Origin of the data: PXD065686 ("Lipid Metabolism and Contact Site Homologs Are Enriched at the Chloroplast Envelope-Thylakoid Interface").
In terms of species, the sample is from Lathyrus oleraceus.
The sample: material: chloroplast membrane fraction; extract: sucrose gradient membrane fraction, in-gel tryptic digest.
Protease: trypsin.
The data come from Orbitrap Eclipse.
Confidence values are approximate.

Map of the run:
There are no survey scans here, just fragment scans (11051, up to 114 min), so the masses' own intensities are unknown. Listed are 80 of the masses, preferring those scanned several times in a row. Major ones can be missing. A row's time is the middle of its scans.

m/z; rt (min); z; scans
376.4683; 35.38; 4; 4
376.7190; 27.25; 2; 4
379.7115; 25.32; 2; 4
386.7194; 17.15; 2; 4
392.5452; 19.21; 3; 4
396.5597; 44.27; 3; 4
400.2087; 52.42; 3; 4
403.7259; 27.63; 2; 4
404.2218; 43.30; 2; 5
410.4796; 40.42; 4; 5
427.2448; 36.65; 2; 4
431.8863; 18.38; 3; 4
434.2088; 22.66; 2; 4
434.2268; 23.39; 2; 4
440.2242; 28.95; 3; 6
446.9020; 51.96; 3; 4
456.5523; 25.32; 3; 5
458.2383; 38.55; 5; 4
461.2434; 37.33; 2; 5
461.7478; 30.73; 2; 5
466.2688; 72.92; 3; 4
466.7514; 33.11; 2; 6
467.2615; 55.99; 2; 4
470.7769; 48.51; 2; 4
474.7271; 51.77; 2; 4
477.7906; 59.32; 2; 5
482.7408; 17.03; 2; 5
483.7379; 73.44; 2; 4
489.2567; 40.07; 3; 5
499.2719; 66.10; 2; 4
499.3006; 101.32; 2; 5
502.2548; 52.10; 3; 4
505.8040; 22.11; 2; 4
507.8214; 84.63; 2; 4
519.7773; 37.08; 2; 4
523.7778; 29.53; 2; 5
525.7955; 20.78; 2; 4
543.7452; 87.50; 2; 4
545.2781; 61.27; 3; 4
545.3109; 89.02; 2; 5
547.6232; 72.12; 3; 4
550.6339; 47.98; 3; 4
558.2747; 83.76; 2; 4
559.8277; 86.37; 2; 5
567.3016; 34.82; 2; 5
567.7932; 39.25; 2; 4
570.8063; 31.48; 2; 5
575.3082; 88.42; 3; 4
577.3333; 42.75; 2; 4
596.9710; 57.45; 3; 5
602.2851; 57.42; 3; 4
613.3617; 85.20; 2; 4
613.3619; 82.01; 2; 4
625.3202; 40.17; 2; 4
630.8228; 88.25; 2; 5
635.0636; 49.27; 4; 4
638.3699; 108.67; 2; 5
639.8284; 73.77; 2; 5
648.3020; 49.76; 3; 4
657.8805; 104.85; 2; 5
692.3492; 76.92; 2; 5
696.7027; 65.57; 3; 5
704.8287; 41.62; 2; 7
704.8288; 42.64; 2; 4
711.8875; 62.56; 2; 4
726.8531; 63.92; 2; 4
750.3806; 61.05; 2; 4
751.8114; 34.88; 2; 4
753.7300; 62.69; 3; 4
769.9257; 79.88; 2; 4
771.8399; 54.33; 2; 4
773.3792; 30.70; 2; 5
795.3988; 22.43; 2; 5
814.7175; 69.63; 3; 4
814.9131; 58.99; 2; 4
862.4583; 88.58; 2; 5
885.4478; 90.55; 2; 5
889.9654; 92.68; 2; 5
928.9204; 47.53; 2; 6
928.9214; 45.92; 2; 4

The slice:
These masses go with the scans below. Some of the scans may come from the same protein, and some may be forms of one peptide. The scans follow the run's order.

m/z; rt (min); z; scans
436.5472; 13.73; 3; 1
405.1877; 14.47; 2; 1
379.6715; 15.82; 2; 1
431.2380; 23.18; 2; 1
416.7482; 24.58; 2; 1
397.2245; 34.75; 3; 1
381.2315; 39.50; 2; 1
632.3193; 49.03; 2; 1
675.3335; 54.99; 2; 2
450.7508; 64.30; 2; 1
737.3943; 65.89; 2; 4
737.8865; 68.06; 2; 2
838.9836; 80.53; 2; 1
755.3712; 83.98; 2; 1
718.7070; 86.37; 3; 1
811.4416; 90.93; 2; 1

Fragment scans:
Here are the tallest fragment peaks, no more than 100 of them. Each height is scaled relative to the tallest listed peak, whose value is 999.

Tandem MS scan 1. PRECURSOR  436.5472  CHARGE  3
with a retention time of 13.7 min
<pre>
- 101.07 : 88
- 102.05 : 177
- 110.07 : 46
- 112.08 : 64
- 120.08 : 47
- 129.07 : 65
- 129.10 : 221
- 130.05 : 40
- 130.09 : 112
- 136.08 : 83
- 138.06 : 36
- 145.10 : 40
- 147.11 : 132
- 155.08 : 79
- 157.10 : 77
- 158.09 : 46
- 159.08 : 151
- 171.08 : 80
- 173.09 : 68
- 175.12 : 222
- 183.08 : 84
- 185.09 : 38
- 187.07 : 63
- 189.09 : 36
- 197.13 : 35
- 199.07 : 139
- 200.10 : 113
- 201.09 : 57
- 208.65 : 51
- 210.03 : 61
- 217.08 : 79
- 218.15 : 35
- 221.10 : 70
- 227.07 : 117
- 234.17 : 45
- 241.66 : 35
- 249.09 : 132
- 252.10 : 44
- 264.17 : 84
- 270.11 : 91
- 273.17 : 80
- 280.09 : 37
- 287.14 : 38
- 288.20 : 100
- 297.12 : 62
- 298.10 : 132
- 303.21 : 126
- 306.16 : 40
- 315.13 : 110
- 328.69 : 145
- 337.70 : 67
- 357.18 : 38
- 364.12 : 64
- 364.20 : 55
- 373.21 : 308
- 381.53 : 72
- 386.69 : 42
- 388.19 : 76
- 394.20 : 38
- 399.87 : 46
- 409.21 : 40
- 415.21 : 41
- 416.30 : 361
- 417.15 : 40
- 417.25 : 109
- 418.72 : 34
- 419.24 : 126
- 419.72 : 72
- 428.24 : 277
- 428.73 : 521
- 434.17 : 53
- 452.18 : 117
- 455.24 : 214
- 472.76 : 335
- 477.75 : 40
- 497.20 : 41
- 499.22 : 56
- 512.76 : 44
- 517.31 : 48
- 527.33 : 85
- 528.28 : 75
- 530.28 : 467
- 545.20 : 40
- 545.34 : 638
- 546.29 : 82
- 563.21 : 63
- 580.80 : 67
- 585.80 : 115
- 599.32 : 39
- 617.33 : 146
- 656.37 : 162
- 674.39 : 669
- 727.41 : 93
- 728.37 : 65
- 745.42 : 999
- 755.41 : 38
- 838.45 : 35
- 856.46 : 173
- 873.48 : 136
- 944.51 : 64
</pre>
Ion assignments: 101.07 (immonium Q) | 102.05 (immonium E) | 129.10 (y1-H2O) | 130.09 (y1-NH3) | 147.11 (y1) | 159.08 (internal-DA-CO) | 173.09 (internal-AE-CO) | 183.08 (internal-AE-H2O) | 185.09 (b2-CH4SO) | 187.07 (internal-DA) | 189.09 (internal-TD-CO) | 199.07 (internal-TD-H2O) | 200.10 (internal-AQ) | 201.09 (internal-AE) | 208.65 (y3++) | 217.08 (internal-TD) | 221.10 (a2) | 249.09 (b2) | 264.17 (y4-H2O++) | 273.17 (y4++) | 303.21 (y2) | 315.13 (internal-DAQ) | 328.69 (y5-H2O++) | 337.70 (y5++) | 364.12 (b3) | 373.21 (y6++) | 416.30 (y3) | 417.15 (b4-H2O) | 428.24 (y7-H2O++) | 428.73 (y7-NH3++) | 472.76 (y8++) | 499.22 (b5-CH4SO) | 527.33 (y4-H2O) | 528.28 (internal-EELR) | 530.28 (y9++) | 545.20 (b5-H2O) | 545.34 (y4) | 563.21 (b5) | 580.80 (y10++) | 656.37 (y5-H2O) | 674.39 (y5) | 727.41 (y6-H2O) | 745.42 (y6) | 856.46 (y7-NH3) | 873.48 (y7) | 944.51 (y8)
Top candidate: M(+15.99)TDAQAEELRK - almost certain, 99%

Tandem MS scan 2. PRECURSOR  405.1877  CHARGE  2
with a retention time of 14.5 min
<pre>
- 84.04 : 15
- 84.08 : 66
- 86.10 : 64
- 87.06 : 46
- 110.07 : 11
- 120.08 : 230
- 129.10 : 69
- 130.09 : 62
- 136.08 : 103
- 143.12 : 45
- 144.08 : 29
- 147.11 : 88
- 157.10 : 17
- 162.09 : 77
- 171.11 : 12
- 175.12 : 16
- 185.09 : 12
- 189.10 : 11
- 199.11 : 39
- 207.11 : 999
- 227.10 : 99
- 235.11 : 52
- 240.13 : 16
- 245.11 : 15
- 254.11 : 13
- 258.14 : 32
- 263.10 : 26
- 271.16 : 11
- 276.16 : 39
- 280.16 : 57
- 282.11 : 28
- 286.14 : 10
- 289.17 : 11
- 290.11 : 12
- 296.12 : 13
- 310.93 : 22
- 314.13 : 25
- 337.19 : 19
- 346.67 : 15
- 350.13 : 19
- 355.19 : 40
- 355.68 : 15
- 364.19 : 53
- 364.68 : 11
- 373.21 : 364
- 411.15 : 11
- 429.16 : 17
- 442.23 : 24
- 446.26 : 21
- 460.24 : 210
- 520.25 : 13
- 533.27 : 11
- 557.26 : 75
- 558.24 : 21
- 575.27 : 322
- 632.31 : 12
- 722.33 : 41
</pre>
Ion assignments: 84.04 (immonium E-H2O) | 84.08 (immonium K-NH3) | 120.08 (immonium F) | 129.10 (y1-H2O) | 130.09 (y1-NH3) | 147.11 (y1) | 157.10 (internal-SP-CO) | 185.09 (internal-SP) | 199.11 (internal-PE-CO) | 207.11 (a2) | 227.10 (internal-PE) | 235.11 (b2) | 258.14 (y2-H2O) | 263.10 (internal-FD) | 276.16 (y2) | 296.12 (internal-SPE-H2O) | 314.13 (internal-SPE) | 350.13 (b3) | 373.21 (y3) | 429.16 (internal-DSPE) | 442.23 (y4-H2O) | 460.24 (y4) | 557.26 (y5-H2O) | 558.24 (y5-NH3) | 575.27 (y5) | 722.33 (y6)
Top candidate: SFDSPEK - almost certain, 99%

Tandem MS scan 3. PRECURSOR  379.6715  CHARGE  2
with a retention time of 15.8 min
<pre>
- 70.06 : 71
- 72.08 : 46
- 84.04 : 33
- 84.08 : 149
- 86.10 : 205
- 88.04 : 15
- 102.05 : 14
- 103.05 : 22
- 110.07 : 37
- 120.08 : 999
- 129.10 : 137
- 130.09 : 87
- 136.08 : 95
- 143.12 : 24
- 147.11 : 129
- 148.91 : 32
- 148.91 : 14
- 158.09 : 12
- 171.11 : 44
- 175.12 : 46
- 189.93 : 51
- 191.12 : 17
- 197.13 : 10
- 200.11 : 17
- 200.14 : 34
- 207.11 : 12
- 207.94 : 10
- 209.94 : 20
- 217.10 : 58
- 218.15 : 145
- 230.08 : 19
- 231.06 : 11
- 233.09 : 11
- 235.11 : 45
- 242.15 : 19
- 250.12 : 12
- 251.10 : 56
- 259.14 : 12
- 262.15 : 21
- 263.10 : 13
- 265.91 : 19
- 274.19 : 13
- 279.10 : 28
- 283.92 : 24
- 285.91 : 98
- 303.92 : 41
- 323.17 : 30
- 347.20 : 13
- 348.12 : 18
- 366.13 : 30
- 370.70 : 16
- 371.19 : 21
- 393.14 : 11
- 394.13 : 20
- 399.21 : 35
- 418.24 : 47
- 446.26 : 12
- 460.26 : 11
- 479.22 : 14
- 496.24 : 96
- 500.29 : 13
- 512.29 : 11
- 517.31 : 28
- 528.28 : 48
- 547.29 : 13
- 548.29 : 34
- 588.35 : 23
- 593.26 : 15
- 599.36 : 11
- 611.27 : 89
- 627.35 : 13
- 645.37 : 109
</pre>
Ion assignments: -
Top candidate: no peptide assigned

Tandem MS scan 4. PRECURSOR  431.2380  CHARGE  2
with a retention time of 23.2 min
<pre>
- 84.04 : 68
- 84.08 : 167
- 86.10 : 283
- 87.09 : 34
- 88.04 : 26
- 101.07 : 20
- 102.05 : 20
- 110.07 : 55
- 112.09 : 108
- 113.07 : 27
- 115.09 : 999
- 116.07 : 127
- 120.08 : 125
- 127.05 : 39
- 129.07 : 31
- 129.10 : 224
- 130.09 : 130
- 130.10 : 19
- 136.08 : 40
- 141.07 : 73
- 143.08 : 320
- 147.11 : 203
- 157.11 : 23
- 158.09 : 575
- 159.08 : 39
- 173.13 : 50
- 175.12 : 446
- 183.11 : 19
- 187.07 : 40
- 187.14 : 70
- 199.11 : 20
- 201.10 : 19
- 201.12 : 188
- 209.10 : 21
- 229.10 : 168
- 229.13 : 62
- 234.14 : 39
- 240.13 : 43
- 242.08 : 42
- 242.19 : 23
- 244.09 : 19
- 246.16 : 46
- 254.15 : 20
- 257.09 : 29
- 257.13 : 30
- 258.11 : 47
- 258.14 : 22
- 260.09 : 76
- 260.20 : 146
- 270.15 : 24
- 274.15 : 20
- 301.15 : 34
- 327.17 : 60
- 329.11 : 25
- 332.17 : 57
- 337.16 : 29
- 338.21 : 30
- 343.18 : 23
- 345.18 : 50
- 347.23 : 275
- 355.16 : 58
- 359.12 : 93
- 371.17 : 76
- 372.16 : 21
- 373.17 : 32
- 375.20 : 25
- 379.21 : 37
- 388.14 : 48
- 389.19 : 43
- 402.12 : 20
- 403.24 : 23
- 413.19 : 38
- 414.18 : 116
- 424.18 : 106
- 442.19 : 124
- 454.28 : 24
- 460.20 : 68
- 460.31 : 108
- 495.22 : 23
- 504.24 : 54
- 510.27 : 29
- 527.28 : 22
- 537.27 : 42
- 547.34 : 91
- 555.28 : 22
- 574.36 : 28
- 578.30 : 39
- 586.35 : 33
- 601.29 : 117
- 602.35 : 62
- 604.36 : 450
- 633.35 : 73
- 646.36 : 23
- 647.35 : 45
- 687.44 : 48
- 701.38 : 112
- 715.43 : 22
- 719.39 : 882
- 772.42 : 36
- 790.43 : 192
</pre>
Ion assignments: 84.08 (immonium K-NH3) | 86.10 (immonium L/I) | 88.04 (immonium D) | 115.09 (a2) | 129.10 (y1-H2O) | 130.09 (y1-NH3) | 143.08 (b2) | 147.11 (y1) | 159.08 (internal-AD-CO) | 173.13 (internal-SL-CO) | 183.11 (internal-SL-H2O) | 187.07 (internal-AD) | 201.12 (internal-SL) | 242.08 (internal-DGS-H2O) | 242.19 (y2-H2O) | 244.09 (internal-ADG) | 258.11 (b3) | 260.09 (internal-DGS) | 260.20 (y2) | 345.18 (internal-GSLS) | 347.23 (y3) | 373.17 (internal-DGSL) | 460.31 (y4) | 547.34 (y5) | 586.35 (y6-H2O) | 604.36 (y6) | 701.38 (y7-H2O) | 719.39 (y7) | 772.42 (y8-H2O) | 790.43 (y8)
Top candidate: AADGSLSLK - almost certain, 99%

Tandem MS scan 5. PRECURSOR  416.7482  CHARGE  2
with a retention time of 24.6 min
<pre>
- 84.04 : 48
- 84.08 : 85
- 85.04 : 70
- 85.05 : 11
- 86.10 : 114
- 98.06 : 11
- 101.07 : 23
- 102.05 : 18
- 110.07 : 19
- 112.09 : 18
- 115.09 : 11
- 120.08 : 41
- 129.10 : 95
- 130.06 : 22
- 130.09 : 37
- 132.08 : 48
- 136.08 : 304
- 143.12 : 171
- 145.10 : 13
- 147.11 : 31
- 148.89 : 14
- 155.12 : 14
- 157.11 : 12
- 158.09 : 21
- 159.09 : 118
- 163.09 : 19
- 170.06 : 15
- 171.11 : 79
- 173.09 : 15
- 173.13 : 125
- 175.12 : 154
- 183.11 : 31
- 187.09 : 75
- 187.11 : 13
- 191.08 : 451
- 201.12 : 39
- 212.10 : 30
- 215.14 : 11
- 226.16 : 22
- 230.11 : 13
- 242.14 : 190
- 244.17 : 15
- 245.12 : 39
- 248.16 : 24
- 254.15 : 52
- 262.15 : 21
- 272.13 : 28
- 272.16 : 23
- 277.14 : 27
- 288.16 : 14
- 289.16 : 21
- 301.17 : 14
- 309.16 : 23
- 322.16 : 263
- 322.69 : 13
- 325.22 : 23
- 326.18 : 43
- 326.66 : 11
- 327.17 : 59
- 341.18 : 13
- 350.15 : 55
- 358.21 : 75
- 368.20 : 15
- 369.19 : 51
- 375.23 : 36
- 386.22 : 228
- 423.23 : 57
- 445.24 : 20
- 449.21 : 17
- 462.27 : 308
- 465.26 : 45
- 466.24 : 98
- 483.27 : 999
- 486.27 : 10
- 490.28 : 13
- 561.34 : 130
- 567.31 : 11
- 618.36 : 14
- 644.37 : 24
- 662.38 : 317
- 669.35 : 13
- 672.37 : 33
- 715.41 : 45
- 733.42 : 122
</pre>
Ion assignments: 86.10 (immonium L/I) | 112.09 (immonium R-NH3) | 143.12 (a2) | 157.11 (y1-H2O) | 158.09 (y1-NH3) | 171.11 (b2) | 175.12 (y1) | 244.17 (a3) | 245.12 (y2-NH3) | 254.15 (b3-H2O) | 262.15 (y2) | 272.16 (b3) | 288.16 (internal-TVS) | 322.69 (y6-H2O++) | 358.21 (y3-NH3) | 375.23 (y3) | 445.24 (y4-NH3) | 462.27 (y4) | 561.34 (y5) | 644.37 (y6-H2O) | 662.38 (y6) | 715.41 (y7-H2O) | 733.42 (y7)
Top candidate: VATVSLSR - almost certain, 99%

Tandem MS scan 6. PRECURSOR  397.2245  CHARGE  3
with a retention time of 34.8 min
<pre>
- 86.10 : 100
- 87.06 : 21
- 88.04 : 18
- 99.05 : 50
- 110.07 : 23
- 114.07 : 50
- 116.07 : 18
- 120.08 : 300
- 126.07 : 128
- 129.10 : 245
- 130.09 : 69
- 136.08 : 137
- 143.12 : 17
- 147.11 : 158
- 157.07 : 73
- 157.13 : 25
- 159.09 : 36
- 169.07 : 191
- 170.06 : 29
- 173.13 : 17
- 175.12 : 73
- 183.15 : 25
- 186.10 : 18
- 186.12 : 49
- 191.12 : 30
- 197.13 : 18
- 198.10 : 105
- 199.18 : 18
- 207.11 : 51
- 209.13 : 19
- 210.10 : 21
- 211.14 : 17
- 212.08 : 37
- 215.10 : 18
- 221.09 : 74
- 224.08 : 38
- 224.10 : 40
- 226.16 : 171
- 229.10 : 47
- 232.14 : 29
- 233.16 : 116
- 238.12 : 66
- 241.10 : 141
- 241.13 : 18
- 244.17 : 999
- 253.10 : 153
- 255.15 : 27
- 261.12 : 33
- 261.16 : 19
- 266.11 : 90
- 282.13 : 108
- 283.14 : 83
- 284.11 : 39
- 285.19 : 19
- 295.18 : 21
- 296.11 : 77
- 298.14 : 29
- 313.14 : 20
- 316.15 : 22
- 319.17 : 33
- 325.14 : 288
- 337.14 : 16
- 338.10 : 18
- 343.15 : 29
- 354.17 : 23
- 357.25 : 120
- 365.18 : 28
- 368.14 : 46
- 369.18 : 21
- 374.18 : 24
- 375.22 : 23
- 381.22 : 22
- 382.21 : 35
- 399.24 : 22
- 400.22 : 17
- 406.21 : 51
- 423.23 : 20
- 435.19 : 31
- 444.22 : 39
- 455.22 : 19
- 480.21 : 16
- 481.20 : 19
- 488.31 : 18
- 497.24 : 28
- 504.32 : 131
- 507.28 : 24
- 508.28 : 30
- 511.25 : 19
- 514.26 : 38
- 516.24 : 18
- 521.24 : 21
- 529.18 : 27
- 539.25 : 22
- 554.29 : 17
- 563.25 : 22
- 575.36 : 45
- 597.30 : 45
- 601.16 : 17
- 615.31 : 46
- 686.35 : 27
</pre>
Ion assignments: 86.10 (immonium L/I) | 87.06 (a1) | 88.04 (immonium D) | 120.08 (immonium F) | 129.10 (y1-H2O) | 130.09 (y1-NH3) | 147.11 (y1) | 191.12 (b4-H2O++) | 226.16 (y2-H2O) | 244.17 (y2) | 283.14 (b3-NH3) | 285.19 (internal-GKV) | 298.14 (internal-VDT-H2O) | 316.15 (internal-VDT) | 357.25 (y3) | 381.22 (b4-H2O) | 382.21 (b4-NH3) | 399.24 (b4) | 400.22 (internal-GKVD) | 435.19 (internal-DTAF) | 497.24 (b5-NH3) | 504.32 (y4) | 514.26 (b5) | 575.36 (y5) | 597.30 (b6-H2O) | 615.31 (b6) | 686.35 (b7)
Top candidate: NGKVDTAFIPK - almost certain, 99%

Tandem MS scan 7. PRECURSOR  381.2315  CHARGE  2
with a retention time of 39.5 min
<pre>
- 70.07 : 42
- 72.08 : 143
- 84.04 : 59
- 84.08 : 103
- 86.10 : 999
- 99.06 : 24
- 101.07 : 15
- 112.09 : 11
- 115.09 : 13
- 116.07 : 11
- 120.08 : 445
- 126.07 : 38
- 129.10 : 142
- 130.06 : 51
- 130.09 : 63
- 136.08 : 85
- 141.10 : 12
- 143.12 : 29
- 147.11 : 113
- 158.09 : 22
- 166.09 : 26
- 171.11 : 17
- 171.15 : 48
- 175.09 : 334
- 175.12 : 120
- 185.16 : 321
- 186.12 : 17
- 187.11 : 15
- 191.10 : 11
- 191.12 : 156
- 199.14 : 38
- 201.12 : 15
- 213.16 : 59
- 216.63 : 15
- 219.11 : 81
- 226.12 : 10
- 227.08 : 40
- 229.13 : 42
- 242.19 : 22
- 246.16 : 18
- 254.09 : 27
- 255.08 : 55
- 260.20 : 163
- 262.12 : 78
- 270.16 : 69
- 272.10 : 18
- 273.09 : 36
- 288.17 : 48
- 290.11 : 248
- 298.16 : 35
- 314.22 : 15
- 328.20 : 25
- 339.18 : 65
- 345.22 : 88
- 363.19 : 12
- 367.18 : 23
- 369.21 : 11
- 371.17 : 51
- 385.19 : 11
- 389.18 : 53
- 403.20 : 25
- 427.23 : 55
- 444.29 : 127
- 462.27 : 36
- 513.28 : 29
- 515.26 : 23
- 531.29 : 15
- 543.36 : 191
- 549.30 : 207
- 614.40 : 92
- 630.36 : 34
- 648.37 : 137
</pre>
Ion assignments: -
Top candidate: no reliable match

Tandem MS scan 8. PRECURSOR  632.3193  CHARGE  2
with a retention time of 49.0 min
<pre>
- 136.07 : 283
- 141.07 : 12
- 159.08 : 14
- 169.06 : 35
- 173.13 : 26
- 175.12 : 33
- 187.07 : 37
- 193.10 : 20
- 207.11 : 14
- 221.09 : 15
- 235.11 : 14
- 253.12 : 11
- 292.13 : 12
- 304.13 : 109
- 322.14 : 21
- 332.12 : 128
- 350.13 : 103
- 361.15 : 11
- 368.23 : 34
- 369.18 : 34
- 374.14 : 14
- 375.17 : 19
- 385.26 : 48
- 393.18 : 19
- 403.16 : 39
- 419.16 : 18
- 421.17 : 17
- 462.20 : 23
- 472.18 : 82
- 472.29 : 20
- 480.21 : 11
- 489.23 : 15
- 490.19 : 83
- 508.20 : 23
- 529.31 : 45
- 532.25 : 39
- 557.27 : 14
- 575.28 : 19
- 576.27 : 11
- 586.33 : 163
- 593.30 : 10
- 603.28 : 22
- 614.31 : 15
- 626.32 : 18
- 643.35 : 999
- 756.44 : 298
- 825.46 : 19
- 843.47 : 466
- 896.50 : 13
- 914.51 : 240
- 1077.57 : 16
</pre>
Ion assignments: 136.07 (immonium Y) | 159.08 (a2) | 169.06 (b2-H2O) | 175.12 (y1) | 187.07 (b2) | 193.10 (internal-GY-CO) | 207.11 (internal-YA-CO) | 221.09 (internal-GY) | 235.11 (internal-YA) | 292.13 (internal-GYA) | 322.14 (a3) | 332.12 (b3-H2O) | 350.13 (b3) | 368.23 (y3-NH3) | 385.26 (y3) | 393.18 (a4) | 403.16 (b4-H2O) | 421.17 (b4) | 472.29 (y4) | 480.21 (a5) | 490.19 (b5-H2O) | 508.20 (b5) | 529.31 (y5) | 586.33 (y6) | 603.28 (b6-H2O) | 626.32 (y7-NH3) | 643.35 (y7) | 756.44 (y8) | 825.46 (y9-H2O) | 843.47 (y9) | 896.50 (y10-H2O) | 914.51 (y10) | 1077.57 (y11)
Top candidate: EGYASIGGGSPLR - almost certain, 99%

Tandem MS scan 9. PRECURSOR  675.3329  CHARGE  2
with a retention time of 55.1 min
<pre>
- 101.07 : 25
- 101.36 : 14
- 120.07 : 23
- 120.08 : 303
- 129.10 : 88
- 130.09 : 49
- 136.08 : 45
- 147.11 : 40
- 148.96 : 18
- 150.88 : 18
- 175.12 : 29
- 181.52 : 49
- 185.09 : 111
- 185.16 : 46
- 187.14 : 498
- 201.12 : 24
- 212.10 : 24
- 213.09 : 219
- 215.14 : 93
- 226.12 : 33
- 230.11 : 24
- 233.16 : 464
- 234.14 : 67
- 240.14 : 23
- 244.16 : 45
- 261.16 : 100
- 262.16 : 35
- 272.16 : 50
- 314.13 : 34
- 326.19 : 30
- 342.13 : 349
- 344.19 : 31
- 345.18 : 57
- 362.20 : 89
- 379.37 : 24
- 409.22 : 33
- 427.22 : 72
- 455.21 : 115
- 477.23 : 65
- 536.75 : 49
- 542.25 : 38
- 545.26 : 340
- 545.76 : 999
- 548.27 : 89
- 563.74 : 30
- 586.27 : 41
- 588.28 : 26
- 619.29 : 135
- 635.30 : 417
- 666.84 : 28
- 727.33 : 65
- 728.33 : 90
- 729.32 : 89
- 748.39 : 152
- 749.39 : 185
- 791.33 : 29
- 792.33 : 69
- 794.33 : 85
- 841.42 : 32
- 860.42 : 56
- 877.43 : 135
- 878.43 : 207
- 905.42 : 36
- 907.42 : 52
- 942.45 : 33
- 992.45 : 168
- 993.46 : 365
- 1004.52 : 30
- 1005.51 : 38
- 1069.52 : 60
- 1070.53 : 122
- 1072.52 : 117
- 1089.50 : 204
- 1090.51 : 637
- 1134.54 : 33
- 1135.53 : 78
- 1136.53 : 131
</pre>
Ion assignments: 101.07 (immonium Q) | 120.08 (immonium F) | 129.10 (y1-H2O) | 130.09 (y1-NH3) | 147.11 (y1) | 233.16 (a2) | 234.14 (y2) | 261.16 (b2) | 272.16 (internal-ISA) | 342.13 (internal-PDE) | 344.19 (y3-H2O) | 345.18 (y3-NH3) | 362.20 (y3) | 455.21 (internal-PDEI) | 477.23 (y4) | 542.25 (internal-PDEIS) | 545.26 (y10++) | 548.27 (y5) | 635.30 (y6) | 748.39 (y7) | 877.43 (y8) | 992.45 (y9) | 1089.50 (y10)
Top candidate: LFPDEISADQSK - almost certain, 99%

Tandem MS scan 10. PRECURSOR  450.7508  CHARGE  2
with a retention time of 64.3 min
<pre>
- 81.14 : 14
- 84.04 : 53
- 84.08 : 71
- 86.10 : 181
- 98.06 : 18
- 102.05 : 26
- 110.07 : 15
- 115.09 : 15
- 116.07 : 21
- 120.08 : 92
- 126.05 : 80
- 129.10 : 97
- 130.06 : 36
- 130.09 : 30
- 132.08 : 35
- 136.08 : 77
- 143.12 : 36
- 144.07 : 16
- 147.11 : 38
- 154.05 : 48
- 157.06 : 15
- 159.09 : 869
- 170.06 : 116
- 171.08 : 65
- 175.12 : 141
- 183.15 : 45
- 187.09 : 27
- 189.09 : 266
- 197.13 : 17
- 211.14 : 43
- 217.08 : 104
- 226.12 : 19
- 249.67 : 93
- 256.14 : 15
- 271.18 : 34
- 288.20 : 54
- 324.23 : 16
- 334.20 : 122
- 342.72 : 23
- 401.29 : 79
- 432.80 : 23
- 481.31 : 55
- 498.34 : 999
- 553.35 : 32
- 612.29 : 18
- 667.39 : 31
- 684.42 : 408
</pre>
Ion assignments: 84.04 (immonium E-H2O) | 86.10 (immonium L/I) | 102.05 (immonium E) | 159.09 (immonium W) | 175.12 (y1) | 183.15 (internal-PI-CO) | 189.09 (a2) | 211.14 (internal-PI) | 217.08 (b2) | 249.67 (y4++) | 271.18 (y2-NH3) | 288.20 (y2) | 324.23 (internal-PIL) | 334.20 (y5-NH3++) | 342.72 (y5++) | 401.29 (y3) | 481.31 (y4-NH3) | 498.34 (y4) | 667.39 (y5-NH3) | 684.42 (y5)
Top candidate: SEWPILR - almost certain, 99%

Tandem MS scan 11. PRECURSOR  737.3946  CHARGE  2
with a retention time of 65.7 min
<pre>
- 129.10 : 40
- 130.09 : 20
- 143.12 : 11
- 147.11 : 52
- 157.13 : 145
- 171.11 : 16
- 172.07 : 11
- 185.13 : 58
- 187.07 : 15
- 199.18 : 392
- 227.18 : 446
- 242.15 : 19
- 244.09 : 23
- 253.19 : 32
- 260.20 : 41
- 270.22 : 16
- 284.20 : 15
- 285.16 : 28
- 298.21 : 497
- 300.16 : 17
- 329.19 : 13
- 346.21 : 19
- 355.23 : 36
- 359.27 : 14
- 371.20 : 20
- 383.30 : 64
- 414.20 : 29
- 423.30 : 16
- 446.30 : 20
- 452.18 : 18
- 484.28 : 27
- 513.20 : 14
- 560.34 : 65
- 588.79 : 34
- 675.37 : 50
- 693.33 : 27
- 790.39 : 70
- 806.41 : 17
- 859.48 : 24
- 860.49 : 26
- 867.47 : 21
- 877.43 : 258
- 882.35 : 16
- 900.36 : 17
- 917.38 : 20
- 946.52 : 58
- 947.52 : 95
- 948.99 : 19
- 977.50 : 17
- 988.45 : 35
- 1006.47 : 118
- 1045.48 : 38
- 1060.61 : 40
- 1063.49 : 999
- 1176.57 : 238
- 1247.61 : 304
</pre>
Ion assignments: 129.10 (y1-H2O) | 130.09 (y1-NH3) | 147.11 (y1) | 157.13 (internal-LA-CO) | 185.13 (internal-LA) | 187.07 (internal-GE) | 199.18 (a2) | 227.18 (b2) | 242.15 (internal-AIG) | 260.20 (y2) | 270.22 (a3) | 298.21 (b3) | 300.16 (internal-IGE) | 355.23 (internal-LAIG) | 359.27 (y3) | 446.30 (y4) | 560.34 (y5) | 588.79 (y11++) | 675.37 (y6) | 790.39 (y7) | 877.43 (y8) | 988.45 (y9-H2O) | 1006.47 (y9) | 1045.48 (y10-H2O) | 1063.49 (y10) | 1176.57 (y11) | 1247.61 (y12)
Top candidate: ILAIGESDDNSVIK - almost certain, 99%
Looks chimeric with: LGNEISGLTLEQAK (2+), giving 171.11 (b2) | 285.16 (b3) | 346.21 (y3) | 414.20 (b4) | 946.52 (y9)

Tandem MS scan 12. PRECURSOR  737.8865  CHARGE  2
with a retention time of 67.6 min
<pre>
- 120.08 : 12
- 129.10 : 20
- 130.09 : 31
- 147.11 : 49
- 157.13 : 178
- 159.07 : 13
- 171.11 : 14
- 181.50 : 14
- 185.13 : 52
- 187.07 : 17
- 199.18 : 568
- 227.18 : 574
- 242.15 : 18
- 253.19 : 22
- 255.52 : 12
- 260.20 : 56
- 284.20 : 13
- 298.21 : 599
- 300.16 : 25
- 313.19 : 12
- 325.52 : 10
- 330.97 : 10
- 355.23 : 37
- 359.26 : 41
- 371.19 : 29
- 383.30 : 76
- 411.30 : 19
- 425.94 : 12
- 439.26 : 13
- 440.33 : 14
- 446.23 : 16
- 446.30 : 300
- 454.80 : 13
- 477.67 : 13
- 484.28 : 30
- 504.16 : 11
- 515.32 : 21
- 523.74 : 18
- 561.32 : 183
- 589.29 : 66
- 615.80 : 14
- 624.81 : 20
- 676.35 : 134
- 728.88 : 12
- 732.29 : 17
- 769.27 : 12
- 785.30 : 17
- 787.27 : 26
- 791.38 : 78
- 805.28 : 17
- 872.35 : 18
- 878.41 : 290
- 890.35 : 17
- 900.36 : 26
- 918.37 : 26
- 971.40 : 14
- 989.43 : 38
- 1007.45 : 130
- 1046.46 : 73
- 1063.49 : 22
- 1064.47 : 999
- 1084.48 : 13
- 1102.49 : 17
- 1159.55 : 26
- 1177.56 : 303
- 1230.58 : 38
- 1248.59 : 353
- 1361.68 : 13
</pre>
Relative to scan 11, this peptide measures about 0.98 Da heavier. The peaks in common include scan 11's b2, b3, y1, y2, y3 and y4. Moved by the same mass: scan 11's y5 to 561.32, y6 to 676.35, y7 to 791.38, y8 to 878.41, y9 to 1007.45.
Ion assignments: 129.10 (y1-H2O) | 130.09 (y1-NH3) | 147.11 (y1) | 157.13 (internal-LA-CO) | 171.11 (internal-IG) | 185.13 (internal-LA) | 187.07 (internal-GE) | 199.18 (a2) | 227.18 (b2) | 242.15 (internal-AIG) | 260.20 (y2) | 298.21 (b3) | 300.16 (internal-IGE) | 355.23 (internal-LAIG) | 359.26 (y3) | 371.19 (internal-AIGE) | 383.30 (a4) | 411.30 (b4) | 446.30 (y4) | 523.74 (y10-H2O++) | 561.32 (y5) | 589.29 (y11++) | 615.80 (y12-H2O++) | 624.81 (y12++) | 676.35 (y6) | 728.88 (precursor-H2O++) | 791.38 (y7) | 878.41 (y8) | 989.43 (y9-H2O) | 1007.45 (y9) | 1046.46 (y10-H2O) | 1064.47 (y10) | 1159.55 (y11-H2O) | 1177.56 (y11) | 1230.58 (y12-H2O) | 1248.59 (y12) | 1361.68 (y13)
Top candidate: ILAIGESDDN(+0.98)SVIK - almost certain, 99%

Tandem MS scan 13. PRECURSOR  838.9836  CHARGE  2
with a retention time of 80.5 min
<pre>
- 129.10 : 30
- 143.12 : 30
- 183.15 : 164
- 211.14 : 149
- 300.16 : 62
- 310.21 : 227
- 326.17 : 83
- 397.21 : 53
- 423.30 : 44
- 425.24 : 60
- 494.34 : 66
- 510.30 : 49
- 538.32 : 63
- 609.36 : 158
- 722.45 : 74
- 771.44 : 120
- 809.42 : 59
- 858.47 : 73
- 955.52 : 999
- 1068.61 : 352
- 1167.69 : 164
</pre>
Ion assignments: 129.10 (y1-H2O) | 183.15 (internal-PI-CO) | 211.14 (internal-PI) | 300.16 (b3) | 310.21 (internal-PIV) | 397.21 (b4) | 423.30 (internal-PIVL) | 425.24 (internal-DPIV) | 510.30 (b5) | 609.36 (b6) | 722.45 (b7) | 771.44 (y7) | 858.47 (y8) | 955.52 (y9) | 1068.61 (y10) | 1167.69 (y11)
Top candidate: ALDPIVLPSPNSQVVK - highly likely, 90%

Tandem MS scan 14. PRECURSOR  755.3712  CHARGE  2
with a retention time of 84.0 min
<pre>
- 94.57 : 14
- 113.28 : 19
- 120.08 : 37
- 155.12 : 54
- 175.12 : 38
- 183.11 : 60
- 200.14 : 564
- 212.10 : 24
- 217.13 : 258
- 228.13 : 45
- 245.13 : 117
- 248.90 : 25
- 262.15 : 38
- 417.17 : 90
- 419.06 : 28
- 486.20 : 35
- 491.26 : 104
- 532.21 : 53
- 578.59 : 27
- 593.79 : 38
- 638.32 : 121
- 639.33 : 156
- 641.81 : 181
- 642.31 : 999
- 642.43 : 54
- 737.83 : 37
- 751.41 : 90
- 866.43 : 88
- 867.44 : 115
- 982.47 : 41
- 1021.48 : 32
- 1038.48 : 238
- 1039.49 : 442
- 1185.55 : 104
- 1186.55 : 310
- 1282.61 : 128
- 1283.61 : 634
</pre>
Ion assignments: 120.08 (immonium F) | 175.12 (y1) | 200.14 (a2) | 228.13 (b2) | 245.13 (y2-NH3) | 262.15 (y2) | 417.17 (internal-PFGD) | 491.26 (y4) | 638.32 (y5) | 641.81 (y11++) | 751.41 (y6) | 866.43 (y7) | 1038.48 (y9) | 1185.55 (y10) | 1282.61 (y11)
Top candidate: NIPFGDDIFTQSR - almost certain, 99%

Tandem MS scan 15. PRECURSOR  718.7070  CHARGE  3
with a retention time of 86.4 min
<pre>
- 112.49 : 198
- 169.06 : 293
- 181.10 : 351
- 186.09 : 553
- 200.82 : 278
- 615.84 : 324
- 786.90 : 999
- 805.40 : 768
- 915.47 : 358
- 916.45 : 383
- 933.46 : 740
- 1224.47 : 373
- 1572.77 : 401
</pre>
Ion assignments: 169.06 (b2-NH3) | 186.09 (b2) | 786.90 (y15++) | 805.40 (y7) | 933.46 (y8)
Top candidate: ANVPTVPGSDGLLQSTEEAIR - about even, 60%

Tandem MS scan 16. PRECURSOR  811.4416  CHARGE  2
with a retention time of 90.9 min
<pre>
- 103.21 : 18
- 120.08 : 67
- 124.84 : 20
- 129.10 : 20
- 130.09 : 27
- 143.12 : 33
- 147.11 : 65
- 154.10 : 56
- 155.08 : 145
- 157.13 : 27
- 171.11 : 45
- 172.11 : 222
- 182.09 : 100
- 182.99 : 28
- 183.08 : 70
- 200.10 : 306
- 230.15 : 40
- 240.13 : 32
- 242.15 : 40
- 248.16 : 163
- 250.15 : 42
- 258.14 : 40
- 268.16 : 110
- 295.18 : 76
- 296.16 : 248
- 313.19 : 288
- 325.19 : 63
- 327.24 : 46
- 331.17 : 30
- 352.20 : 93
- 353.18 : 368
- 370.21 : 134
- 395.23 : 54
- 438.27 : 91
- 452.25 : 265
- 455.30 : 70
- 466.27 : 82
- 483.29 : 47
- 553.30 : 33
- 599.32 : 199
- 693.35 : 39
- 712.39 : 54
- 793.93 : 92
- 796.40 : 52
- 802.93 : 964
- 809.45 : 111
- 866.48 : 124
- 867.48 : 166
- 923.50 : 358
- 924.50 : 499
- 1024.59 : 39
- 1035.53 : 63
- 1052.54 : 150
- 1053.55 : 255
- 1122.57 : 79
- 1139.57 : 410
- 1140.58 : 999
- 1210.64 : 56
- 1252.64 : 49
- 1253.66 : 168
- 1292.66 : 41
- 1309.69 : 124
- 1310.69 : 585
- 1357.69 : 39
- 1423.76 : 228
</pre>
Ion assignments: -
Top candidate: not identified
Several fragments fit a peptide of similar m/z: QALGLSEGGPLFGFTK (2+), giving 147.11 (y1) | 200.10 (b2) | 248.16 (y2) | 313.19 (b3) | 370.21 (b4) | 395.23 (y3) | 452.25 (y4) | 483.29 (b5) | 599.32 (y5) | 809.45 (y7) | 866.48 (y8) | 923.50 (y9) | 1052.54 (y10) | 1139.57 (y11) | 1309.69 (y13)

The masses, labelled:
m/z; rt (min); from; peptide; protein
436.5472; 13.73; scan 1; M(+15.99)TDAQAEELRK; Ferrochelatase (A0A9D4VIH0)
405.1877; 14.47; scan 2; SFDSPEK; Ferrochelatase (A0A9D4VIH0)
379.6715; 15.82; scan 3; unlabelled; -
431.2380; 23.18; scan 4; AADGSLSLK; GR
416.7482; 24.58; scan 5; VATVSLSR; a variant or close relative of Uncharacterized protein (A0A9D4WMH7)
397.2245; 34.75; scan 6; NGKVDTAFIPK; Biotin carboxylase (A0A9D4VGS8)
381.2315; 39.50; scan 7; unlabelled; -
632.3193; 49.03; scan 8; EGYASIGGGSPLR; Ferrochelatase (A0A9D4VIH0)
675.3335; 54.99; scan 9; LFPDEISADQSK; Phytoene dehydrogenase (A0A9D4WQ12)
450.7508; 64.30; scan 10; SEWPILR; CAAX prenyl protease 2/Lysostaphin resistance protein A-like domain-containing protein (A0A9D4XGP5)
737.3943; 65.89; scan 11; ILAIGESDDNSVIK; magnesium-protoporphyrin IX monomethyl ester (oxidative) cyclase (A0A9D4XUV2)
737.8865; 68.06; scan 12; ILAIGESDDN(+0.98)SVIK; magnesium-protoporphyrin IX monomethyl ester (oxidative) cyclase (A0A9D4XUV2)
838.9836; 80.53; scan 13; ALDPIVLPSPNSQVVK; Uncharacterized protein (A0A9D4WMH7)
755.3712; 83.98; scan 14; NIPFGDDIFTQSR; Uncharacterized protein (A0A9D4WMH7)
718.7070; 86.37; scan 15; ANVPTVPGSDGLLQSTEEAIR (uncertain); Biotin carboxylase (A0A9D4VGS8), if the peptide is right
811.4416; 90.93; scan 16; unlabelled; -

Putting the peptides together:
- Scans 1, 2 and 8: 3 peptides of Ferrochelatase (KIW84_071082, A0A9D4VIH0). These scans cover residues 172-184, 186-196 and 295-301 of its 527 residues.
- Scans 5, 13 and 14: 3 peptides of Uncharacterized protein (KIW84_051591, A0A9D4WMH7) or of its close relatives.